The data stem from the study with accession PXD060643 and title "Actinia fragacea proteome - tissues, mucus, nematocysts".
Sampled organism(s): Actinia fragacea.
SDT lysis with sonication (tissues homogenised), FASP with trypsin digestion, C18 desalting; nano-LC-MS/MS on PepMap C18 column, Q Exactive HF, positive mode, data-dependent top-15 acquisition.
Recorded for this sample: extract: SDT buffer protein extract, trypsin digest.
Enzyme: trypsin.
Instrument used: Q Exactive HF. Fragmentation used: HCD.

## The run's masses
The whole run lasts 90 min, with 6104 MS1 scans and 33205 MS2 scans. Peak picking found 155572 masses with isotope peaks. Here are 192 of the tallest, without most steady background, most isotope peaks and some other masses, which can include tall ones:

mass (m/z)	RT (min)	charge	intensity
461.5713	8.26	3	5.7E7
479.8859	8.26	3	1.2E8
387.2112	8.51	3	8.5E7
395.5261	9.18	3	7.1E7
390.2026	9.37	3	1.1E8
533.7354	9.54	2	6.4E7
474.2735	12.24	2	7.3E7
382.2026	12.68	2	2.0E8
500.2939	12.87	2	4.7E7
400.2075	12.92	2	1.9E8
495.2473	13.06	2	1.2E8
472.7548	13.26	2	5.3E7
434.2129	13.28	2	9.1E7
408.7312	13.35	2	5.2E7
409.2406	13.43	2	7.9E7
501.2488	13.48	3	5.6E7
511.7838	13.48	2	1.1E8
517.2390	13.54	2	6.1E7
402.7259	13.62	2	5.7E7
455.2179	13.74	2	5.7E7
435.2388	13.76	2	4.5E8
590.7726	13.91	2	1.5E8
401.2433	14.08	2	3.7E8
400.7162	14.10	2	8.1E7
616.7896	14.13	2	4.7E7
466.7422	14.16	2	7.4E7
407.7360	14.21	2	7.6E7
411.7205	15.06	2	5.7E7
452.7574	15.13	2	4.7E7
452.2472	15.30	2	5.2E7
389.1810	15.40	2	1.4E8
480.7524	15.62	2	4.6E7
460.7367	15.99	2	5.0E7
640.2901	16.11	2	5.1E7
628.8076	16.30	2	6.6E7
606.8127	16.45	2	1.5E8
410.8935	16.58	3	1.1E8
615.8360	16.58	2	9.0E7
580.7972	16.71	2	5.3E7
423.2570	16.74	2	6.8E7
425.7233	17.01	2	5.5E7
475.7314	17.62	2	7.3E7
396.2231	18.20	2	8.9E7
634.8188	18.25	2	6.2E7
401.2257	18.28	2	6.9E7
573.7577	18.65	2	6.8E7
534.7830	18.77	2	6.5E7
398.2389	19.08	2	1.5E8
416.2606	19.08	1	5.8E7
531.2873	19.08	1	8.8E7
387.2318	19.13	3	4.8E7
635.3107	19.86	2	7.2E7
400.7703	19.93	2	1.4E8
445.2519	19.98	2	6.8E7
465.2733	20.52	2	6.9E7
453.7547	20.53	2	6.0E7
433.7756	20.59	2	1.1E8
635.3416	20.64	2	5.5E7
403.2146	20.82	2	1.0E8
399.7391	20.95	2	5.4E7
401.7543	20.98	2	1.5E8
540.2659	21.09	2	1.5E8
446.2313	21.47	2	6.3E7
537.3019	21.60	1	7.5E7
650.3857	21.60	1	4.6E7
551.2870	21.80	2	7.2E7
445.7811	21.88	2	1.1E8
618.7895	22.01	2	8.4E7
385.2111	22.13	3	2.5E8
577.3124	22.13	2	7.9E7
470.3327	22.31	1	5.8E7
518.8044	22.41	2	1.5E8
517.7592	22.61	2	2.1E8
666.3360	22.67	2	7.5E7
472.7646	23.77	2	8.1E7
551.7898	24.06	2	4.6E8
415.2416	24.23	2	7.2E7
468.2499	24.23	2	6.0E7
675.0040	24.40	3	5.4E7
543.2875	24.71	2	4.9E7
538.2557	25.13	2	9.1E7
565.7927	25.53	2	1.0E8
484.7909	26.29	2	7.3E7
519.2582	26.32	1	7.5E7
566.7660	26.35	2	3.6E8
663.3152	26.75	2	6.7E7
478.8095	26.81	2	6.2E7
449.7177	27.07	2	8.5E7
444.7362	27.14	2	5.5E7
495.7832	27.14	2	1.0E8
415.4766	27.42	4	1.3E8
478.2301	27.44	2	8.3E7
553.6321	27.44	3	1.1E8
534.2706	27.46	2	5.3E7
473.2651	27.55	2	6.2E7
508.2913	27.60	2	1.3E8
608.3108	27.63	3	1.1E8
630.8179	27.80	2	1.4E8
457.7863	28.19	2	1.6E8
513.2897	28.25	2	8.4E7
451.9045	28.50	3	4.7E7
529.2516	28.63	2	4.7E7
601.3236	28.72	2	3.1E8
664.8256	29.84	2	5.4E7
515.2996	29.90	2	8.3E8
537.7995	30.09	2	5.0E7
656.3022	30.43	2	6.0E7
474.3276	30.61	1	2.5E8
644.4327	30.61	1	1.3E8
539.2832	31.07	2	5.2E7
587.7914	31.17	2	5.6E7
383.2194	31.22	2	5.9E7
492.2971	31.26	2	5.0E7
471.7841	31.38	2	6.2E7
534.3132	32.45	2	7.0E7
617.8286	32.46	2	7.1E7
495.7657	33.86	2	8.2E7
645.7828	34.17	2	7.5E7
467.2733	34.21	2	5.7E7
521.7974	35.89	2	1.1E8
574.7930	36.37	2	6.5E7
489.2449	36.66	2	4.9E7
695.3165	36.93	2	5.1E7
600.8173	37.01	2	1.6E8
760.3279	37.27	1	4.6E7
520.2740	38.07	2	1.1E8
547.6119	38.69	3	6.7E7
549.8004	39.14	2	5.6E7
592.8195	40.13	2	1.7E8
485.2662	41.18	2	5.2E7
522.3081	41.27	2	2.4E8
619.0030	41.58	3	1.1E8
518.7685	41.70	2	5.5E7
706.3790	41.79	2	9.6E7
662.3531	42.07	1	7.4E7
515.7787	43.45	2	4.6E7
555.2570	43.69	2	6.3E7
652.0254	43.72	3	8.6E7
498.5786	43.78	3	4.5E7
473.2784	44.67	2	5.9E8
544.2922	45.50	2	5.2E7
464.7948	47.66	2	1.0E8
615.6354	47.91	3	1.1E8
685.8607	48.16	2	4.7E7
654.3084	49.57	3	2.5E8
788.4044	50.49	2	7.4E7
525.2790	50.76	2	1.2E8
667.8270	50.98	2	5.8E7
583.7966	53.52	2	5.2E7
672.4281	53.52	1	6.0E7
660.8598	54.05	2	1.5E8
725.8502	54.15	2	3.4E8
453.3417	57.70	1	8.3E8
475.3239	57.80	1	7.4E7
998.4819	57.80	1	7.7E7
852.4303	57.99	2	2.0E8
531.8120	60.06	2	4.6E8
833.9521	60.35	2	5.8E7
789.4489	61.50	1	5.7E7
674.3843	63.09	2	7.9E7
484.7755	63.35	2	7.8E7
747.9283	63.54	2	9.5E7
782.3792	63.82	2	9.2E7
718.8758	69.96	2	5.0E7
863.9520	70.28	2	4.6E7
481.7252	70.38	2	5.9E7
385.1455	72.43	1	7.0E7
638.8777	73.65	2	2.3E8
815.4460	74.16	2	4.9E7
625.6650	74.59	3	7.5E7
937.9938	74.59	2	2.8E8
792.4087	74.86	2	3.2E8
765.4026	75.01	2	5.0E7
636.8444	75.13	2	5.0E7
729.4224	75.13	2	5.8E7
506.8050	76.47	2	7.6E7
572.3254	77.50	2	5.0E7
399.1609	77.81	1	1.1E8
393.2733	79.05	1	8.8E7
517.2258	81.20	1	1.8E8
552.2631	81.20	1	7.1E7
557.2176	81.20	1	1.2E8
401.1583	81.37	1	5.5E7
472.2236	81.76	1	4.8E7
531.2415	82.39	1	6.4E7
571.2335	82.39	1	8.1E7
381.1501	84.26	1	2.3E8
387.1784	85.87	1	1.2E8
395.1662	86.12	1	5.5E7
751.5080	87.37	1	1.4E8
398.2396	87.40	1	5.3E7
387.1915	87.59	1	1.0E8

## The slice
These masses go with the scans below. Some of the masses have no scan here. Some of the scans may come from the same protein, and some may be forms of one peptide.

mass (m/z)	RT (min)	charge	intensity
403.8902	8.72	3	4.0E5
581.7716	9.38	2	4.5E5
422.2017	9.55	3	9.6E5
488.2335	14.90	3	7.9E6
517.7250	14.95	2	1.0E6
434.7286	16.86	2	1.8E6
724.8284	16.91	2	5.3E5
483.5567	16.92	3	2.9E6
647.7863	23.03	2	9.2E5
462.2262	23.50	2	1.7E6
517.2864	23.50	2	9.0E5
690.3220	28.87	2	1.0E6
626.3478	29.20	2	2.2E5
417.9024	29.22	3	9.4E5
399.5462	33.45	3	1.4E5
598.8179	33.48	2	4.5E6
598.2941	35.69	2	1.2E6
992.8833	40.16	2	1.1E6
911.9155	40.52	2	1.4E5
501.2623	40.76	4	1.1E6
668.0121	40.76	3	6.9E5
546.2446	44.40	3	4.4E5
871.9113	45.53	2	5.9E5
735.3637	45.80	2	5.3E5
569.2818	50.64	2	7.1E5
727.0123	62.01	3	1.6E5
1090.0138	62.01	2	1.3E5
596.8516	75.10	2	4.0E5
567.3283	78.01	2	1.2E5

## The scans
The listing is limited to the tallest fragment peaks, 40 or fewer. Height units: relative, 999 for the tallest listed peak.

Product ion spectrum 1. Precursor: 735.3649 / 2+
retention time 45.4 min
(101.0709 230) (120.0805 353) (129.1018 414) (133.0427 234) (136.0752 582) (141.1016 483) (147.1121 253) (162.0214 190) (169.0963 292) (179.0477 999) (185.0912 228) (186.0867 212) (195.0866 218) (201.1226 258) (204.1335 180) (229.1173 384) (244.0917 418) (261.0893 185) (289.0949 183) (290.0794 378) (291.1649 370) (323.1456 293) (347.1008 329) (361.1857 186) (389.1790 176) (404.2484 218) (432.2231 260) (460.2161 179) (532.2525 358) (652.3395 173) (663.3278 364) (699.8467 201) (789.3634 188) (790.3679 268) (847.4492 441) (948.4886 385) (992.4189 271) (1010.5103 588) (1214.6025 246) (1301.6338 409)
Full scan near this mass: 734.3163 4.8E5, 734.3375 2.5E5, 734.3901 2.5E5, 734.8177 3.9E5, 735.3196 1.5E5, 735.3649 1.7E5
Leading candidate: APSGFYIASGDISGK [99%]
From: Actin-interacting protein 1 (LOC116298675, A0A6P8ICY5, Actinia tenebrosa)
Peaks accounted for: 147.1121 (y1), 204.1335 (y2), 291.1649 (y3), 404.2484 (y4), 663.3278 (y7), 847.4492 (y9), 1010.5103 (y10), 1214.6025 (y12), 1301.6338 (y13), 699.8467 (y14²⁺), 169.0963 (b2), 460.2161 (b5), 129.1018 (y1-H2O), 141.1016 (a2), 432.2231 (a5), 185.0912 (internal PS), 201.1226 (internal IS), 229.1173 (internal DI), 389.1790 (internal PSGF), 120.0805 (Imm-F), 136.0752 (Imm-Y)

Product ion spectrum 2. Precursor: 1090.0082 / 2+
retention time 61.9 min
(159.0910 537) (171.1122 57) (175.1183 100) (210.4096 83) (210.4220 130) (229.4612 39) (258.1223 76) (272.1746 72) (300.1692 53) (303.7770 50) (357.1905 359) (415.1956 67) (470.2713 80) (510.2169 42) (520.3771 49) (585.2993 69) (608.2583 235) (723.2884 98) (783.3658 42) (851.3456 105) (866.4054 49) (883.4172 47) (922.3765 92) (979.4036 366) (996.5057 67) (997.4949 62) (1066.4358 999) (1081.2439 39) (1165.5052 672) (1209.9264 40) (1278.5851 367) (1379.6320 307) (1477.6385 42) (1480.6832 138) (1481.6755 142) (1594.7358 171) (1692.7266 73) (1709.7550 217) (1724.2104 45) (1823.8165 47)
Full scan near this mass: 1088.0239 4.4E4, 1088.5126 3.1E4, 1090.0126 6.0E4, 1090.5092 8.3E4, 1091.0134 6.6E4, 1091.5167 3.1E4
Leading candidate: VAWLDNTTLVSGAQDC[Carbamidomethyl]C[Carbamidomethyl]LR [99%]
From: Actin-interacting protein 1 (LOC116298675, A0A6P8ICY5, Actinia tenebrosa)
Peaks accounted for: 175.1183 (y1), 608.2583 (y4), 723.2884 (y5), 851.3456 (y6), 922.3765 (y7), 979.4036 (y8), 1066.4358 (y9), 1165.5052 (y10), 1278.5851 (y11), 1379.6320 (y12), 1480.6832 (y13), 1594.7358 (y14), 1709.7550 (y15), 171.1122 (b2), 357.1905 (b3), 470.2713 (b4), 585.2993 (b5), 1692.7266 (y15-NH3), 783.3658 (b7-NH3), 996.5057 (b9-H2O), 997.4949 (b9-NH3), 258.1223 (internal AW), 272.1746 (internal WL-CO), 300.1692 (internal WL), 415.1956 (internal WLD), 159.0910 (Imm-W), 1481.6755 (y13 13C)

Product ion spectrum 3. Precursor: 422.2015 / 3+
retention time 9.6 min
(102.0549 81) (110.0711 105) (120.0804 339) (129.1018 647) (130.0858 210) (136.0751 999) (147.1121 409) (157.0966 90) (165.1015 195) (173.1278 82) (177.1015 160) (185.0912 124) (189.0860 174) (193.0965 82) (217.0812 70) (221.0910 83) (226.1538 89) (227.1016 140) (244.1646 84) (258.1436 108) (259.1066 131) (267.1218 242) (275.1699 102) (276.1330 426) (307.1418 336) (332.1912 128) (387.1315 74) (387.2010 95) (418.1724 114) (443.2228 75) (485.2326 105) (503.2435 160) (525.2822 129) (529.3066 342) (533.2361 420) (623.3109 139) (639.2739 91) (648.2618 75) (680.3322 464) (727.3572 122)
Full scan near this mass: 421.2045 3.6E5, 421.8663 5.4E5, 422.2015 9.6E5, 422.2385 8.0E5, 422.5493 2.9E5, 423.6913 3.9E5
Leading candidate: TKGESIDPEC[Carbamidomethyl]K isolated at M+1 [99%]
From: Uncharacterized protein LOC116303290 (LOC116303290, A0A6P8IQW9, Actinia tenebrosa)
Peaks accounted for: 147.1121 (y1), 307.1418 (y2), 533.2361 (y4), 267.1218 (y4²⁺), 648.2618 (y5), 503.2435 (b5), 129.1018 (y1-H2O), 130.0858 (y1-NH3), 418.1724 (y3-H2O), 485.2326 (b5-H2O), 387.1315 (internal PEC[Carbamidomethyl]), 102.0549 (Imm-E)

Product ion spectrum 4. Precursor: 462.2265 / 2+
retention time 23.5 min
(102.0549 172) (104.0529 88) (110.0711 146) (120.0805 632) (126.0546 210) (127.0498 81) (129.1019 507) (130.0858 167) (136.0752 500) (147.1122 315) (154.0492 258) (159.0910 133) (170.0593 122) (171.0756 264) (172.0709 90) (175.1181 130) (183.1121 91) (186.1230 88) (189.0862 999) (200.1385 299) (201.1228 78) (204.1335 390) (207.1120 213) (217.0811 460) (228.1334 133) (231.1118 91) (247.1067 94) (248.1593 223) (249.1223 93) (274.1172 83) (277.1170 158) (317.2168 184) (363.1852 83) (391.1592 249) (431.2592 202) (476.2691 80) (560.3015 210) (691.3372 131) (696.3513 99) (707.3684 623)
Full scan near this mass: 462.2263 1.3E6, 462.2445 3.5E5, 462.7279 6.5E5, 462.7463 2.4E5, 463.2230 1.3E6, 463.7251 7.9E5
Leading candidate: SEFENLGK [99%]
From: Eukaryotic translation initiation factor 3 subunit C (LOC116296209, A0A6P8I552, Actinia tenebrosa)
Peaks accounted for: 147.1122 (y1), 204.1335 (y2), 317.2168 (y3), 431.2592 (y4), 560.3015 (y5), 707.3684 (y6), 217.0811 (b2), 129.1019 (y1-H2O), 130.0858 (y1-NH3), 186.1230 (y2-H2O), 189.0862 (a2), 200.1385 (internal NL-CO), 228.1334 (internal NL), 249.1223 (internal EF-CO), 277.1170 (internal EF), 391.1592 (internal FEN), 102.0549 (Imm-E), 120.0805 (Imm-F)

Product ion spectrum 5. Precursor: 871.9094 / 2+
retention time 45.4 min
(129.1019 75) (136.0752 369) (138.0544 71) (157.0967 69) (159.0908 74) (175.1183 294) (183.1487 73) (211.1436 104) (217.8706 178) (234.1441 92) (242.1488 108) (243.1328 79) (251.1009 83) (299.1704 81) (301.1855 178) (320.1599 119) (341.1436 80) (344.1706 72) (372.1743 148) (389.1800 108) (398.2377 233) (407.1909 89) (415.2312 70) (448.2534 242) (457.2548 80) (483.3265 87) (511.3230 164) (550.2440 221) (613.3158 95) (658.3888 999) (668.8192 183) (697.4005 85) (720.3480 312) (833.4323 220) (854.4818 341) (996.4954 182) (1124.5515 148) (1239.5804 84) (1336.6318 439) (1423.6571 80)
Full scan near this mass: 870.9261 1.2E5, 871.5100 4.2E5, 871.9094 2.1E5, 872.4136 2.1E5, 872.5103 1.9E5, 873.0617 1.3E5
Leading candidate: VGYSPDGAYLGISNDSK [99%]
From: Actin-interacting protein 1 (LOC116298675, A0A6P8ICY5, Actinia tenebrosa)
Peaks accounted for: 234.1441 (y2), 550.2440 (y5), 720.3480 (y7), 833.4323 (y8), 996.4954 (y9), 1124.5515 (y11), 1239.5804 (y12), 1336.6318 (y13), 668.8192 (y13²⁺), 1423.6571 (y14), 157.0967 (b2), 320.1599 (b3), 407.1909 (b4), 389.1800 (b4-H2O), 129.1019 (a2), 251.1009 (internal YS), 341.1436 (internal PDGA), 136.0752 (Imm-Y)

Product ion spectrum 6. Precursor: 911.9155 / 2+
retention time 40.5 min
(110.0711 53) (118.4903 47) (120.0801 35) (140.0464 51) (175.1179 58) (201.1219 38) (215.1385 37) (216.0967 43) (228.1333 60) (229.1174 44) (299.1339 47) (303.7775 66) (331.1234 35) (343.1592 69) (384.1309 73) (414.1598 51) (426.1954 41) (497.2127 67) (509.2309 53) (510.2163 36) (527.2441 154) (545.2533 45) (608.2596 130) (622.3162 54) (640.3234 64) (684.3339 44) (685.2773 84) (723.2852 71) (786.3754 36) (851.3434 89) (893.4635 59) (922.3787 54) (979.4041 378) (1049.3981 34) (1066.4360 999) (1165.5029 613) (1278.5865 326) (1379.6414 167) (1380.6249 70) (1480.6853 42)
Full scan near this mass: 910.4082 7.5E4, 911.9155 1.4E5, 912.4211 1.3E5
Compared with scan 2, the neutral mass is about 356.19 Da lighter. The peaks in common include that scan's y6, y7, y8, y9, y10, y11, y12 and y13. Shifted by that mass: scan 2's b5 to 229.1174 (b2 here).
Leading candidate: LDNTTLVSGAQDC[Carbamidomethyl]C[Carbamidomethyl]LR [90%]
From: Actin-interacting protein 1 (LOC116298675, A0A6P8ICY5, Actinia tenebrosa)
Peaks accounted for: 175.1179 (y1), 608.2596 (y4), 723.2852 (y5), 851.3434 (y6), 922.3787 (y7), 979.4041 (y8), 1066.4360 (y9), 1165.5029 (y10), 1278.5865 (y11), 1379.6414 (y12), 1480.6853 (y13), 229.1174 (b2), 343.1592 (b3), 545.2533 (b5), 1049.3981 (y9-NH3), 426.1954 (b4-H2O), 527.2441 (b5-H2O), 640.3234 (b6-H2O), 201.1219 (a2), 215.1385 (internal TL), 216.0967 (internal NT), 331.1234 (internal DNT)

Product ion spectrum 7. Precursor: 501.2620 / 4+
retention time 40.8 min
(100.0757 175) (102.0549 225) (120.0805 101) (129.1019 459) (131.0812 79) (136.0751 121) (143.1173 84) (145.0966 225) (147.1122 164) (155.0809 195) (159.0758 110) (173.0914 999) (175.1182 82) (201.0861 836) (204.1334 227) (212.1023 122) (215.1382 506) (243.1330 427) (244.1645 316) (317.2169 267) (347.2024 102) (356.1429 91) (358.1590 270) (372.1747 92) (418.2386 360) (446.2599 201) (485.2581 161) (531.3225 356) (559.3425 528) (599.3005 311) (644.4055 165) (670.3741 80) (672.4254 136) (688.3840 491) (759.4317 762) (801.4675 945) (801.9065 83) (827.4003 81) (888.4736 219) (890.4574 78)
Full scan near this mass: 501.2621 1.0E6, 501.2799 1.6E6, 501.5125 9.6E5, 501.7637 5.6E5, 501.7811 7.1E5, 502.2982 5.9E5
Leading candidate: ATGGLDSHIFIYKPEEPK [90%]
From: Actin-interacting protein 1 (LOC116298675, A0A6P8ICY5, Actinia tenebrosa)
Peaks accounted for: 147.1122 (y1), 244.1645 (y2), 599.3005 (y5), 890.4574 (y7), 801.9065 (y13²⁺), 173.0914 (b2), 129.1019 (y1-H2O), 155.0809 (b2-H2O), 212.1023 (b3-H2O), 145.0966 (a2), 356.1429 (internal PEE), 102.0549 (Imm-E), 120.0805 (Imm-F), 136.0751 (Imm-Y)

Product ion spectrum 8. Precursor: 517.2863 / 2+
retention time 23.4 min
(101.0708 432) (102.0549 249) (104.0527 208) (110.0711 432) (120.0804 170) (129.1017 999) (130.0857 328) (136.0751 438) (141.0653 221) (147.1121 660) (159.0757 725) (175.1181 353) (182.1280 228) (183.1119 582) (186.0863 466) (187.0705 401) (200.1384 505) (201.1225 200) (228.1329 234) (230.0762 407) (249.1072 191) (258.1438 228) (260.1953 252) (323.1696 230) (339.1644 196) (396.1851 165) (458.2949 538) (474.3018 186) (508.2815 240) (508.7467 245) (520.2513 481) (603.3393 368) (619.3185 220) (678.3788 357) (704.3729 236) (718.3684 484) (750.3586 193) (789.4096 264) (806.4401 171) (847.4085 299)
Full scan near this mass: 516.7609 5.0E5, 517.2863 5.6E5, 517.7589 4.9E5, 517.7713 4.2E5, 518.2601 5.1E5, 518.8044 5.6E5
Leading candidate: QVQGYPTIK [99%]
From: protein disulfide-isomerase (LOC116298807, A0A6P8I3T1, Actinia tenebrosa)
Peaks accounted for: 147.1121 (y1), 260.1953 (y2), 458.2949 (y4), 678.3788 (y6), 806.4401 (y7), 228.1329 (b2), 129.1017 (y1-H2O), 130.0857 (y1-NH3), 789.4096 (y7-NH3), 339.1644 (b3-NH3), 396.1851 (b4-NH3), 101.0708 (a1), 200.1384 (a2), 508.2815 (p-H2O²⁺), 136.0751 (Imm-Y)

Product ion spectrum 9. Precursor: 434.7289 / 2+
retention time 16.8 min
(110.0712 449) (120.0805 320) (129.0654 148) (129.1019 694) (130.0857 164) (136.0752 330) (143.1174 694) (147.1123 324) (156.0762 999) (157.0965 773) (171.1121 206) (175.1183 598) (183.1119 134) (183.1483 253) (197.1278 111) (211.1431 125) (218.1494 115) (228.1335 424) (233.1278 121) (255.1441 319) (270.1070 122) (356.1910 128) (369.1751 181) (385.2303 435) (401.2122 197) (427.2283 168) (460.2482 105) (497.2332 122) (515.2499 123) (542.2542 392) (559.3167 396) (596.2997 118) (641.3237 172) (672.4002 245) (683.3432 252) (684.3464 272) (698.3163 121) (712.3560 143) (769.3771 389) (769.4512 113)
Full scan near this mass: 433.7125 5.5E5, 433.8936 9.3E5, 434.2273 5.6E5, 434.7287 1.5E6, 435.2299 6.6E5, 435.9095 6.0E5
Leading candidate: VGAVDATVH [99%]
From: protein disulfide-isomerase (LOC116298807, A0A6P8I3T1, Actinia tenebrosa)
Peaks accounted for: 156.0762 (y1), 255.1441 (y2), 356.1910 (y3), 427.2283 (y4), 542.2542 (y5), 641.3237 (y6), 712.3560 (y7), 769.3771 (y8), 157.0965 (b2), 228.1335 (b3), 596.2997 (b7-H2O), 129.1019 (a2), 129.0654 (internal GA), 143.1174 (internal AV-CO), 171.1121 (internal AV), 110.0712 (Imm-H)

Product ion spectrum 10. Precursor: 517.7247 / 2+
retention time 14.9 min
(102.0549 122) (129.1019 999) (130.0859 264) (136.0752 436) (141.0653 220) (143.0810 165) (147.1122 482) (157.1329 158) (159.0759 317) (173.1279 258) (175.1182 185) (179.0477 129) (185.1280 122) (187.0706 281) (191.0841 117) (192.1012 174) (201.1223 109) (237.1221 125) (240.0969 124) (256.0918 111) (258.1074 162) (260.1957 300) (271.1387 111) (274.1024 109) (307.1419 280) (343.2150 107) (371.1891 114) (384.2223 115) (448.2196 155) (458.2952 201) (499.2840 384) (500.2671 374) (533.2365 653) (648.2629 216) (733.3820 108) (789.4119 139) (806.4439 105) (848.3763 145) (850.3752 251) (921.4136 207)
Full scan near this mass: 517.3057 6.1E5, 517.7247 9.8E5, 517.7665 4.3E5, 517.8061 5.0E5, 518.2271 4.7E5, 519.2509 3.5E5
Leading candidate: GESIDPEC[Carbamidomethyl]K [99%]
From: Uncharacterized protein LOC116303290 (LOC116303290, A0A6P8IQW9, Actinia tenebrosa)
Peaks accounted for: 147.1122 (y1), 307.1419 (y2), 533.2365 (y4), 648.2629 (y5), 848.3763 (y7), 187.0706 (b2), 274.1024 (b3), 129.1019 (y1-H2O), 130.0859 (y1-NH3), 256.0918 (b3-H2O), 159.0759 (a2), 102.0549 (Imm-E)

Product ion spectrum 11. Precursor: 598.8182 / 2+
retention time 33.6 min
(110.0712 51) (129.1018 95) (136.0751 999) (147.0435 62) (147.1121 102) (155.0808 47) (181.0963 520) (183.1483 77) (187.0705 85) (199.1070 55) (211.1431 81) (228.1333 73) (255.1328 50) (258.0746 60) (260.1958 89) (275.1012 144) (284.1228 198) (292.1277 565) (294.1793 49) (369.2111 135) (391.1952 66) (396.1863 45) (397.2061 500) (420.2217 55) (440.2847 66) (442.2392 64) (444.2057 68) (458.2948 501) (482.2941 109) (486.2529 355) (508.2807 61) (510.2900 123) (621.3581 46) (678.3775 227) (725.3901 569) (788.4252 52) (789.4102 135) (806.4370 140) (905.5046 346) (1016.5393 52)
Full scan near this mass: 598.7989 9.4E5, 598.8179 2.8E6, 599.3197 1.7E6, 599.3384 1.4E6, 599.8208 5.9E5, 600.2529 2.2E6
Compared with scan 8, this peptide measures about 163.06 Da heavier. Shared peaks include scan 8's y1, y2, y4, y6 and y7. Shifted by that mass: that scan's b2 to 391.1952 (b3 here).
Leading candidate: YQVQGYPTIK [99%]
From: protein disulfide-isomerase (LOC116298807, A0A6P8I3T1, Actinia tenebrosa)
Peaks accounted for: 147.1121 (y1), 260.1958 (y2), 458.2948 (y4), 621.3581 (y5), 678.3775 (y6), 806.4370 (y7), 905.5046 (y8), 292.1277 (b2), 391.1952 (b3), 129.1018 (y1-H2O), 440.2847 (y4-H2O), 788.4252 (y7-H2O), 789.4102 (y7-NH3), 1016.5393 (y9-NH3), 508.2807 (y9-H2O²⁺), 275.1012 (b2-NH3), 181.0963 (internal PT-H2O), 199.1070 (internal PT), 228.1333 (internal QV), 136.0751 (Imm-Y)

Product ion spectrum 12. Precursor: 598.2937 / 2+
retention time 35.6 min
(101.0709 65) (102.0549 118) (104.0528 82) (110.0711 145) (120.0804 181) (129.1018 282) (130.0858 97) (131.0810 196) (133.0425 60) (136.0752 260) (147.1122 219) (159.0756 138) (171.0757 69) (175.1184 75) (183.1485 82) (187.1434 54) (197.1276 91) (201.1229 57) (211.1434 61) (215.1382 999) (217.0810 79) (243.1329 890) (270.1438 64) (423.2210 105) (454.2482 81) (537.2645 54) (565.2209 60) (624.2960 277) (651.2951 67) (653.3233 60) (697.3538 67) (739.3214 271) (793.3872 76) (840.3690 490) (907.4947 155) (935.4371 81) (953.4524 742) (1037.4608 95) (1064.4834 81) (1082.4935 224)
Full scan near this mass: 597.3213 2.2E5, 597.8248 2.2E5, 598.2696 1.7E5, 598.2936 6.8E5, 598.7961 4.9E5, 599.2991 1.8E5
Leading candidate: IELTDSNFEK [99%]
From: protein disulfide-isomerase (LOC116298807, A0A6P8I3T1, Actinia tenebrosa)
Peaks accounted for: 147.1122 (y1), 423.2210 (y3), 537.2645 (y4), 624.2960 (y5), 739.3214 (y6), 840.3690 (y7), 953.4524 (y8), 1082.4935 (y9), 243.1329 (b2), 129.1018 (y1-H2O), 130.0858 (y1-NH3), 935.4371 (y8-H2O), 1064.4834 (y9-H2O), 215.1382 (a2), 217.0810 (internal TD), 102.0549 (Imm-E), 120.0804 (Imm-F)

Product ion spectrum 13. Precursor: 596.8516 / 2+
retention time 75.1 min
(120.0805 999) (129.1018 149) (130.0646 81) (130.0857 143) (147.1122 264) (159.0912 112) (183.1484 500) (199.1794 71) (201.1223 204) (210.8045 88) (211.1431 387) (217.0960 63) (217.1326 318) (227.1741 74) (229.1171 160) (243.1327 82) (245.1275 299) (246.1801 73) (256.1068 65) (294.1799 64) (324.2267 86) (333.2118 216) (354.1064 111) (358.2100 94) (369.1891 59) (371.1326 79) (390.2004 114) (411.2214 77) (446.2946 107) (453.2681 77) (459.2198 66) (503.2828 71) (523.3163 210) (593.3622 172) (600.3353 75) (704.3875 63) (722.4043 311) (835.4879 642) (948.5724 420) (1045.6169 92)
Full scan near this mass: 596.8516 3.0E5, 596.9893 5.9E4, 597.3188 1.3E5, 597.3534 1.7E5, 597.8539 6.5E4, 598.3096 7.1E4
Leading candidate: FPLLEFLSVK [99%]
From: Eukaryotic translation initiation factor 3 subunit E (LOC116297784, A0A6P8I350, Actinia tenebrosa)
Peaks accounted for: 147.1122 (y1), 246.1801 (y2), 333.2118 (y3), 446.2946 (y4), 593.3622 (y5), 722.4043 (y6), 835.4879 (y7), 948.5724 (y8), 1045.6169 (y9), 523.3163 (y9²⁺), 245.1275 (b2), 358.2100 (b3), 600.3353 (b5), 129.1018 (y1-H2O), 130.0857 (y1-NH3), 704.3875 (y6-H2O), 217.1326 (a2), 183.1484 (internal PL-CO), 199.1794 (internal LL-CO), 201.1223 (internal LS), 211.1431 (internal PL), 227.1741 (internal LL), 243.1327 (internal LE), 324.2267 (internal PLL), 390.2004 (internal LEF), 453.2681 (internal PLLE), 503.2828 (internal LLEF), 120.0805 (Imm-F)

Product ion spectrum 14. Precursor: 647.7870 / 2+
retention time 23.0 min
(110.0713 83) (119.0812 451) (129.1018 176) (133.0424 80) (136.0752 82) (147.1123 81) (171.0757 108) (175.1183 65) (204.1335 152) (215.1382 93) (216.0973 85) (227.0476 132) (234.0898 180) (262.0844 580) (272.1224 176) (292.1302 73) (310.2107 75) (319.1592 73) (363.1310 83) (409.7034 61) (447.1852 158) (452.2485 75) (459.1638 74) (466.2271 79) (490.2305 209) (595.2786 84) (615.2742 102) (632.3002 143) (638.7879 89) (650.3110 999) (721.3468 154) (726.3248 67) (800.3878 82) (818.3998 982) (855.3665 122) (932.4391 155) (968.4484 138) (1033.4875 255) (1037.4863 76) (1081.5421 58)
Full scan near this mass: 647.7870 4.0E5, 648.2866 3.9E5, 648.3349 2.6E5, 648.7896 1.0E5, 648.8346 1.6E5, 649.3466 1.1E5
Leading candidate: SC[Propionamide]TNPAPSFDGK [75%]
From: A disintegrin and metalloproteinase with thrombospondin motifs adt-2-like (LOC116287402, A0A6P8H0I0, Actinia tenebrosa), if the peptide is right
Peaks accounted for: 147.1123 (y1), 204.1335 (y2), 319.1592 (y3), 466.2271 (y4), 650.3110 (y6), 721.3468 (y7), 818.3998 (y8), 409.7034 (y8²⁺), 932.4391 (y9), 1033.4875 (y10), 262.0844 (b2), 363.1310 (b3), 129.1018 (y1-H2O), 632.3002 (y6-H2O), 800.3878 (y8-H2O), 459.1638 (b4-H2O), 234.0898 (a2), 638.7879 (p-H2O²⁺), 216.0973 (internal TN), 447.1852 (internal PSFD), 615.2742 (internal PAPSFD)

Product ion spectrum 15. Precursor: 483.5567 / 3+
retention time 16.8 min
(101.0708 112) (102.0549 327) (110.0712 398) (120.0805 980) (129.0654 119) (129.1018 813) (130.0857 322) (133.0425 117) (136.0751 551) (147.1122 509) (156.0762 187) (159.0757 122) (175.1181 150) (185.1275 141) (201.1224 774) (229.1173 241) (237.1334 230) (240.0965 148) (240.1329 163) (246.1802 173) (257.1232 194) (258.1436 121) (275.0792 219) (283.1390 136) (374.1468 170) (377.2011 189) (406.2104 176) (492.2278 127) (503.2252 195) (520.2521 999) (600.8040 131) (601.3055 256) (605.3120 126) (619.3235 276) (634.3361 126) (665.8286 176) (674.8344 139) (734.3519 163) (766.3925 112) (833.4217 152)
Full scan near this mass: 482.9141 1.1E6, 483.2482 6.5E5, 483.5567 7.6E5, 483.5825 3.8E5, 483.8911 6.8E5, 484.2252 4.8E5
Leading candidate: NSEHTNFVNC[Carbamidomethyl]VK [99%]
From: Actin-interacting protein 1 (LOC116298675, A0A6P8ICY5, Actinia tenebrosa)
Peaks accounted for: 147.1122 (y1), 246.1802 (y2), 406.2104 (y3), 520.2521 (y4), 619.3235 (y5), 766.3925 (y6), 129.1018 (y1-H2O), 130.0857 (y1-NH3), 503.2252 (y4-NH3), 374.1468 (internal VNC[Carbamidomethyl]), 102.0549 (Imm-E), 110.0712 (Imm-H), 120.0805 (Imm-F), 133.0425 (Imm-C(cam))
Likely also present: VEQEKVELDTEK (3+, m/z 482.91): 229.1173 (b2), 377.2011 (y3), 492.2278 (y4), 605.3120 (y5), 734.3519 (y6), 833.4217 (y7)

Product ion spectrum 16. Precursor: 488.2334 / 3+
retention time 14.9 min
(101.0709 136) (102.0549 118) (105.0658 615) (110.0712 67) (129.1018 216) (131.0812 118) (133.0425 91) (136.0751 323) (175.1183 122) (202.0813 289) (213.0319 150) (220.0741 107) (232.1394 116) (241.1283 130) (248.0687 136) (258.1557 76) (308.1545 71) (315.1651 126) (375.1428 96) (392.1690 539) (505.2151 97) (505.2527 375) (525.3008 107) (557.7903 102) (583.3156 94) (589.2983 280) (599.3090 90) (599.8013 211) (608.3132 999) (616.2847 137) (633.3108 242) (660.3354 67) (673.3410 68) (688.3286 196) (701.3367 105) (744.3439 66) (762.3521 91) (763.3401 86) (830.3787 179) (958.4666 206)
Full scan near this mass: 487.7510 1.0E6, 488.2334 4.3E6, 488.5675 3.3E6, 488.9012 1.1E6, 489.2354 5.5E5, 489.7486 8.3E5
Leading candidate: QMARN[Deamidated]VEIEDEK [25%]; else Q[Deamidated]MARNVEIEDEK [10%]
From: Microtubule-associated protein futsch-like isoform X1 (LOC116292168, A0A6P8HHH8, Actinia tenebrosa), if the peptide is right
Peaks accounted for, assuming the first: 633.3108 (y5), 762.3521 (y6), 701.3367 (b6), 830.3787 (b7), 129.1018 (y1-H2O), 616.2847 (y5-NH3), 308.1545 (y5-H2O²⁺), 744.3439 (y6-H2O), 101.0709 (a1), 673.3410 (a6), 102.0549 (Imm-E)

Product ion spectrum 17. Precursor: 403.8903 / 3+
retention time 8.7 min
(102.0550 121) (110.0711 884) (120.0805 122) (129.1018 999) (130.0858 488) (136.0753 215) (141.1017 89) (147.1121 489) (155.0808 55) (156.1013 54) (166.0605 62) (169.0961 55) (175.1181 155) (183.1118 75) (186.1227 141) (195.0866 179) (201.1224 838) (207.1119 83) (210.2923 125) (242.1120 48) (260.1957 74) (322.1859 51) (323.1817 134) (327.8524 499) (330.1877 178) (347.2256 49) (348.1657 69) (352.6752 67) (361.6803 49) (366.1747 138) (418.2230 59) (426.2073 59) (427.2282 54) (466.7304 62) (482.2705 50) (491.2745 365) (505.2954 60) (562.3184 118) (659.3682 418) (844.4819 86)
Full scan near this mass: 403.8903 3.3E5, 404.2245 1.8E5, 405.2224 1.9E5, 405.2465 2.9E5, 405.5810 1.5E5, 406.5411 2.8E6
Leading candidate: DIHGKPGSASLK [99%]
From: Microtubule-associated protein futsch-like isoform X1 (LOC116292168, A0A6P8HHH8, Actinia tenebrosa)
Peaks accounted for: 147.1121 (y1), 260.1957 (y2), 347.2256 (y3), 505.2954 (y5), 562.3184 (y6), 659.3682 (y7), 330.1877 (y7²⁺), 844.4819 (y9), 491.2745 (y10²⁺), 327.8524 (y10³⁺), 366.1747 (b3), 129.1018 (y1-H2O), 130.0858 (y1-NH3), 482.2705 (y10-H2O²⁺), 348.1657 (b3-H2O), 466.7304 (b10-H2O²⁺), 201.1224 (a2), 155.0808 (internal PG), 186.1227 (internal GK), 195.0866 (internal HG), 242.1120 (internal PGS), 323.1817 (internal HGK), 110.0711 (Imm-H)

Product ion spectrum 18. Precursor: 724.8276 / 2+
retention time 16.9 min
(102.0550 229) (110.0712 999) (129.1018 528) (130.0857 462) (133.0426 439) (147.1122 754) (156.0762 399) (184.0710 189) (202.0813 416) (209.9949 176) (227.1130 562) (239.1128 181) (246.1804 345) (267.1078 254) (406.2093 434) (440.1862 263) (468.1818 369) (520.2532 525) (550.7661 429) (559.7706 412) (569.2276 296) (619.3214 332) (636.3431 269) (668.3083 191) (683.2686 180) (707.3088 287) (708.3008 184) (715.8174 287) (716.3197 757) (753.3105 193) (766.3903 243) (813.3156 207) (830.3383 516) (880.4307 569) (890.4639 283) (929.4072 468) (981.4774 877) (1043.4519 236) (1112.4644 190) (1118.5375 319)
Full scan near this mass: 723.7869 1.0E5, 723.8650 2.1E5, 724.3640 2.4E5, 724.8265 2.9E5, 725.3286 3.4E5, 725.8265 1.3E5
The same neutral mass as scan 15, in a different charge state and at about the same time. Shared peaks include scan 15's y1, y2, y3, y4, y5 and y6.
Leading candidate: NSEHTNFVNC[Carbamidomethyl]VK [90%]
From: Actin-interacting protein 1 (LOC116298675, A0A6P8ICY5, Actinia tenebrosa)
Peaks accounted for: 147.1122 (y1), 246.1804 (y2), 406.2093 (y3), 520.2532 (y4), 619.3214 (y5), 766.3903 (y6), 880.4307 (y7), 981.4774 (y8), 1118.5375 (y9), 559.7706 (y9²⁺), 202.0813 (b2), 468.1818 (b4), 569.2276 (b5), 683.2686 (b6), 830.3383 (b7), 929.4072 (b8), 1043.4519 (b9), 129.1018 (y1-H2O), 130.0857 (y1-NH3), 550.7661 (y9-H2O²⁺), 184.0710 (b2-H2O), 813.3156 (b7-NH3), 440.1862 (a4), 715.8174 (p-H2O²⁺), 716.3197 (p-NH3²⁺), 239.1128 (internal HT), 267.1078 (internal EH), 102.0550 (Imm-E), 110.0712 (Imm-H), 133.0426 (Imm-C(cam))

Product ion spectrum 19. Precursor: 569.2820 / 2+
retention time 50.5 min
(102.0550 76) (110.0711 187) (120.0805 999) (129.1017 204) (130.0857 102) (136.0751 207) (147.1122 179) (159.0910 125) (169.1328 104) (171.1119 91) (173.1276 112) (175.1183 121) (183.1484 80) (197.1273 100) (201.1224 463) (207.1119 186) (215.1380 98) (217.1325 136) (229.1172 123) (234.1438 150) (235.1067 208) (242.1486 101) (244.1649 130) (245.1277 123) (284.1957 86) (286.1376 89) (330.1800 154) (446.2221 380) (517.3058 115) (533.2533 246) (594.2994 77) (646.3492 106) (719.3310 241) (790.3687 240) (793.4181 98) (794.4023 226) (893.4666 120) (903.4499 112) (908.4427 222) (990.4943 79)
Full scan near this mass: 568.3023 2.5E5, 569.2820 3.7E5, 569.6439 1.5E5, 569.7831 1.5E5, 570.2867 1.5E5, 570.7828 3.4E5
Leading candidate: FSLAWSPDSK [99%]
From: Actin-interacting protein 1 (LOC116298675, A0A6P8ICY5, Actinia tenebrosa)
Peaks accounted for: 147.1122 (y1), 234.1438 (y2), 446.2221 (y4), 533.2533 (y5), 719.3310 (y6), 790.3687 (y7), 903.4499 (y8), 235.1067 (b2), 129.1017 (y1-H2O), 130.0857 (y1-NH3), 330.1800 (b3-H2O), 207.1119 (a2), 173.1276 (internal SL-CO), 201.1224 (internal SL), 120.0805 (Imm-F), 159.0910 (Imm-W)

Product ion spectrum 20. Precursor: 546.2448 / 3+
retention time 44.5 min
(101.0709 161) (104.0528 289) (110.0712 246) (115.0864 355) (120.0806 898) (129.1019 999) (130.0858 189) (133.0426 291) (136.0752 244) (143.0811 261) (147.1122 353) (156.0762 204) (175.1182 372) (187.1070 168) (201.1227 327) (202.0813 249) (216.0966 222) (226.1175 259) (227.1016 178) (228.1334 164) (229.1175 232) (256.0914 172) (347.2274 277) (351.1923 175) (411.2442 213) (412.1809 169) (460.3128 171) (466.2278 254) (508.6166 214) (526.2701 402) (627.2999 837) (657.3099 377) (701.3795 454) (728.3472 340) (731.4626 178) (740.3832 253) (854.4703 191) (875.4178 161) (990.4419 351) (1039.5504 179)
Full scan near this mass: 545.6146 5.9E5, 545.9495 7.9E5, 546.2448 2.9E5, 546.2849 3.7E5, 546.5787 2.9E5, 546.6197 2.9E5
Leading candidate: SNTNMVDFAMDVHR [99%]
From: Eukaryotic translation initiation factor 3 subunit E (LOC116297784, A0A6P8I350, Actinia tenebrosa)
Peaks accounted for: 175.1182 (y1), 411.2442 (y3), 526.2701 (y4), 657.3099 (y5), 728.3472 (y6), 875.4178 (y7), 990.4419 (y8), 202.0813 (b2), 104.0528 (Imm-M), 110.0712 (Imm-H), 120.0806 (Imm-F)

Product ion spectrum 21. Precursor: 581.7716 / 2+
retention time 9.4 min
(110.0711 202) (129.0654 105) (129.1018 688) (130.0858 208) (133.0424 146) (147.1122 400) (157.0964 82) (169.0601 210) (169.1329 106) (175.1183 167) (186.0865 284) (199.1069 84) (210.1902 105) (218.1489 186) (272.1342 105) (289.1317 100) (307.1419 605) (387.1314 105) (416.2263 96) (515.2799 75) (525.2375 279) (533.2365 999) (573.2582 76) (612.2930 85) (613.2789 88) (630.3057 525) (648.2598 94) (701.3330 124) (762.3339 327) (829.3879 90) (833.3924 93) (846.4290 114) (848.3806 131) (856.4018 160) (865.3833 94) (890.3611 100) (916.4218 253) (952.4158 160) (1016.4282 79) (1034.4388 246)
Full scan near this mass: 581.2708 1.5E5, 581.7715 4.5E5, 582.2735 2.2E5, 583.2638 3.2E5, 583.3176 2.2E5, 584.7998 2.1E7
Compared with scan 10, this peptide measures about 128.09 Da heavier. Shared peaks include scan 10's y1, y2, y4, y5 and y7.
Leading candidate: KGESIDPEC[Carbamidomethyl]K [99%]
From: Uncharacterized protein LOC116303290 (LOC116303290, A0A6P8IQW9, Actinia tenebrosa)
Peaks accounted for: 147.1122 (y1), 307.1419 (y2), 533.2365 (y4), 648.2598 (y5), 848.3806 (y7), 1034.4388 (y9), 515.2799 (b5), 630.3057 (b6), 856.4018 (b8), 1016.4282 (b9), 129.1018 (y1-H2O), 130.0858 (y1-NH3), 289.1317 (y2-H2O), 612.2930 (b6-H2O), 613.2789 (b6-NH3), 573.2582 (p-NH3²⁺), 387.1314 (internal PEC[Carbamidomethyl]), 133.0424 (Imm-C(cam))

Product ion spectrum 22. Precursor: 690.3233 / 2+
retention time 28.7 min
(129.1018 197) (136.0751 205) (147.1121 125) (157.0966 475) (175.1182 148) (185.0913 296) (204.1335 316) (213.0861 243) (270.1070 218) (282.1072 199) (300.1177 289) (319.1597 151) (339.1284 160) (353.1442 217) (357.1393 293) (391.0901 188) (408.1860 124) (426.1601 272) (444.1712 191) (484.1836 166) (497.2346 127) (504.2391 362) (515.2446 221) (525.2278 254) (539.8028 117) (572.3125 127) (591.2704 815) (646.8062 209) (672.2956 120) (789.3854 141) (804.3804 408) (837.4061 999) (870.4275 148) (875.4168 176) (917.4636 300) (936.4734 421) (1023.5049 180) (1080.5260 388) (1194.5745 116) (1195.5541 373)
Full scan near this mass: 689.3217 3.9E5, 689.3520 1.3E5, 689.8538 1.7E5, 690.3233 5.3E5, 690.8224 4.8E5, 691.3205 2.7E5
Leading candidate: SPDGSVFVSGGADGK [99%]
From: Actin-interacting protein 1 (LOC116298675, A0A6P8ICY5, Actinia tenebrosa)
Peaks accounted for: 147.1121 (y1), 204.1335 (y2), 319.1597 (y3), 504.2391 (y6), 591.2704 (y7), 837.4061 (y9), 936.4734 (y10), 1023.5049 (y11), 1080.5260 (y12), 1195.5541 (y13), 646.8062 (y14²⁺), 185.0913 (b2), 300.1177 (b3), 357.1393 (b4), 444.1712 (b5), 129.1018 (y1-H2O), 282.1072 (b3-H2O), 339.1284 (b4-H2O), 426.1601 (b5-H2O), 525.2278 (b6-H2O), 672.2956 (b7-H2O), 157.0966 (a2), 213.0861 (internal PD), 270.1070 (internal PDG)

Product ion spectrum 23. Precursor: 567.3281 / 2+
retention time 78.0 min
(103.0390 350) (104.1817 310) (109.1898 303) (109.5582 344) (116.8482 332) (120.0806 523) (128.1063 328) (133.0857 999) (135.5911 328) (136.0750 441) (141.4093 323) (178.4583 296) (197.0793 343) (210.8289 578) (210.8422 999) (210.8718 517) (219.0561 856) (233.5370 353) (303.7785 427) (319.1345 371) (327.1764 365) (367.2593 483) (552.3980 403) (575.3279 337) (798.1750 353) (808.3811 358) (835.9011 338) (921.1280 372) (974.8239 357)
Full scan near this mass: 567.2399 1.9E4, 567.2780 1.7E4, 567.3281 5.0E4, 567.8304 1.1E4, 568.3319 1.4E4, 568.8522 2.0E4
Leading candidate: none found

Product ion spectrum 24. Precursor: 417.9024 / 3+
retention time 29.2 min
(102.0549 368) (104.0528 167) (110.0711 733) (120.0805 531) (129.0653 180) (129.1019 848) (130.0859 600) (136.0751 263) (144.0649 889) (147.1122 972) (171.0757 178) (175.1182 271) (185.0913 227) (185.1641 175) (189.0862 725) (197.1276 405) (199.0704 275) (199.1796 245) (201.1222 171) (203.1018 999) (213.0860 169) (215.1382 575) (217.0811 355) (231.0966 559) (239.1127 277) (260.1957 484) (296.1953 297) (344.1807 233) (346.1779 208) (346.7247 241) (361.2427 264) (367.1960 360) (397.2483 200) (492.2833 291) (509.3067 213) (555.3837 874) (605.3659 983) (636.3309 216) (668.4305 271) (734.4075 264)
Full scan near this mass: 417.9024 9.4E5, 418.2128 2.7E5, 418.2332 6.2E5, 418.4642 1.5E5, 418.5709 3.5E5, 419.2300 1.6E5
Leading candidate: DTEITHPVVLK [99%]
From: Eukaryotic translation initiation factor 3 subunit C (LOC116296209, A0A6P8I552, Actinia tenebrosa)
Peaks accounted for: 147.1122 (y1), 260.1957 (y2), 555.3837 (y5), 346.7247 (y6²⁺), 397.2483 (y7²⁺), 217.0811 (b2), 129.1019 (y1-H2O), 130.0859 (y1-NH3), 509.3067 (y9-H2O²⁺), 199.0704 (b2-H2O), 189.0862 (a2), 296.1953 (internal PVV), 344.1807 (internal TEI), 102.0549 (Imm-E), 110.0711 (Imm-H)

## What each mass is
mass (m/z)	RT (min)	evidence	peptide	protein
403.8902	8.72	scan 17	DIHGKPGSASLK	Microtubule-associated protein futsch-like isoform X1 (A0A6P8HHH8)
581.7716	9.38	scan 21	KGESIDPEC[Carbamidomethyl]K	Uncharacterized protein LOC116303290 (A0A6P8IQW9)
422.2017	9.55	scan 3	TKGESIDPEC[Carbamidomethyl]K isolated at M+1	Uncharacterized protein LOC116303290 (A0A6P8IQW9)
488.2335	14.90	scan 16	QMARN[Deamidated]VEIEDEK (only a guess)	Microtubule-associated protein futsch-like isoform X1 (A0A6P8HHH8), if the peptide is right
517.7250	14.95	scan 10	GESIDPEC[Carbamidomethyl]K	Uncharacterized protein LOC116303290 (A0A6P8IQW9)
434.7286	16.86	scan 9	VGAVDATVH	protein disulfide-isomerase (A0A6P8I3T1)
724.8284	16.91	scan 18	NSEHTNFVNC[Carbamidomethyl]VK	Actin-interacting protein 1 (A0A6P8ICY5)
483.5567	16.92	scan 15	NSEHTNFVNC[Carbamidomethyl]VK	Actin-interacting protein 1 (A0A6P8ICY5)
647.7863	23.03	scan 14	SC[Propionamide]TNPAPSFDGK (uncertain)	A disintegrin and metalloproteinase with thrombospondin motifs adt-2-like (A0A6P8H0I0), if the peptide is right
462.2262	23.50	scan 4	SEFENLGK	Eukaryotic translation initiation factor 3 subunit C (A0A6P8I552)
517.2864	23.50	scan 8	QVQGYPTIK	protein disulfide-isomerase (A0A6P8I3T1)
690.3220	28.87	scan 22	SPDGSVFVSGGADGK	Actin-interacting protein 1 (A0A6P8ICY5)
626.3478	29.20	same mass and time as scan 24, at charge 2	DTEITHPVVLK	Eukaryotic translation initiation factor 3 subunit C (A0A6P8I552)
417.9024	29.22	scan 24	DTEITHPVVLK	Eukaryotic translation initiation factor 3 subunit C (A0A6P8I552)
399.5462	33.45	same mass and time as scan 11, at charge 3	YQVQGYPTIK	protein disulfide-isomerase (A0A6P8I3T1)
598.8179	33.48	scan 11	YQVQGYPTIK	protein disulfide-isomerase (A0A6P8I3T1)
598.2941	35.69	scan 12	IELTDSNFEK	protein disulfide-isomerase (A0A6P8I3T1)
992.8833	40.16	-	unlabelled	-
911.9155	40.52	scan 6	LDNTTLVSGAQDC[Carbamidomethyl]C[Carbamidomethyl]LR	Actin-interacting protein 1 (A0A6P8ICY5)
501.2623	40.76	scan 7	ATGGLDSHIFIYKPEEPK	Actin-interacting protein 1 (A0A6P8ICY5)
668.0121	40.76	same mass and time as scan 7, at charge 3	ATGGLDSHIFIYKPEEPK	Actin-interacting protein 1 (A0A6P8ICY5)
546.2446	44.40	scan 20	SNTNMVDFAMDVHR	Eukaryotic translation initiation factor 3 subunit E (A0A6P8I350)
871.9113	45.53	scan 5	VGYSPDGAYLGISNDSK	Actin-interacting protein 1 (A0A6P8ICY5)
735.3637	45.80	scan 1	APSGFYIASGDISGK	Actin-interacting protein 1 (A0A6P8ICY5)
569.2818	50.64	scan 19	FSLAWSPDSK	Actin-interacting protein 1 (A0A6P8ICY5)
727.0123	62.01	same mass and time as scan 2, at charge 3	VAWLDNTTLVSGAQDC[Carbamidomethyl]C[Carbamidomethyl]LR	Actin-interacting protein 1 (A0A6P8ICY5)
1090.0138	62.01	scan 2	VAWLDNTTLVSGAQDC[Carbamidomethyl]C[Carbamidomethyl]LR	Actin-interacting protein 1 (A0A6P8ICY5)
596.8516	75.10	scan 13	FPLLEFLSVK	Eukaryotic translation initiation factor 3 subunit E (A0A6P8I350)
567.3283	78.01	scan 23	unlabelled	-

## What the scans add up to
- Scans 1, 2, 5, 6, 7, 15, 18, 19 and 22: 8 peptides of Actin-interacting protein 1 (LOC116298675, A0A6P8ICY5, Actinia tenebrosa). These scans cover residues 67-81, 185-196, 198-212, 495-511, 536-545, 548-565 and 583-601 of its 607 residues.
- Scans 3, 10 and 21: 3 peptides of Uncharacterized protein LOC116303290 (LOC116303290, A0A6P8IQW9, Actinia tenebrosa). These scans cover residues 114-124 of its 210 residues.
- Scans 4 and 24: 2 peptides of Eukaryotic translation initiation factor 3 subunit C (LOC116296209, A0A6P8I552, Actinia tenebrosa). These scans cover residues 79-86 and 291-301 of its 895 residues.
- Scans 8, 9, 11 and 12: 4 peptides of protein disulfide-isomerase (LOC116298807, A0A6P8I3T1, Actinia tenebrosa). These scans cover residues 160-169, 210-218 and 225-234 of its 439 residues.
- Scans 13 and 20: 2 peptides of Eukaryotic translation initiation factor 3 subunit E (LOC116297784, A0A6P8I350, Actinia tenebrosa). These scans cover residues 20-29 and 46-59 of its 446 residues.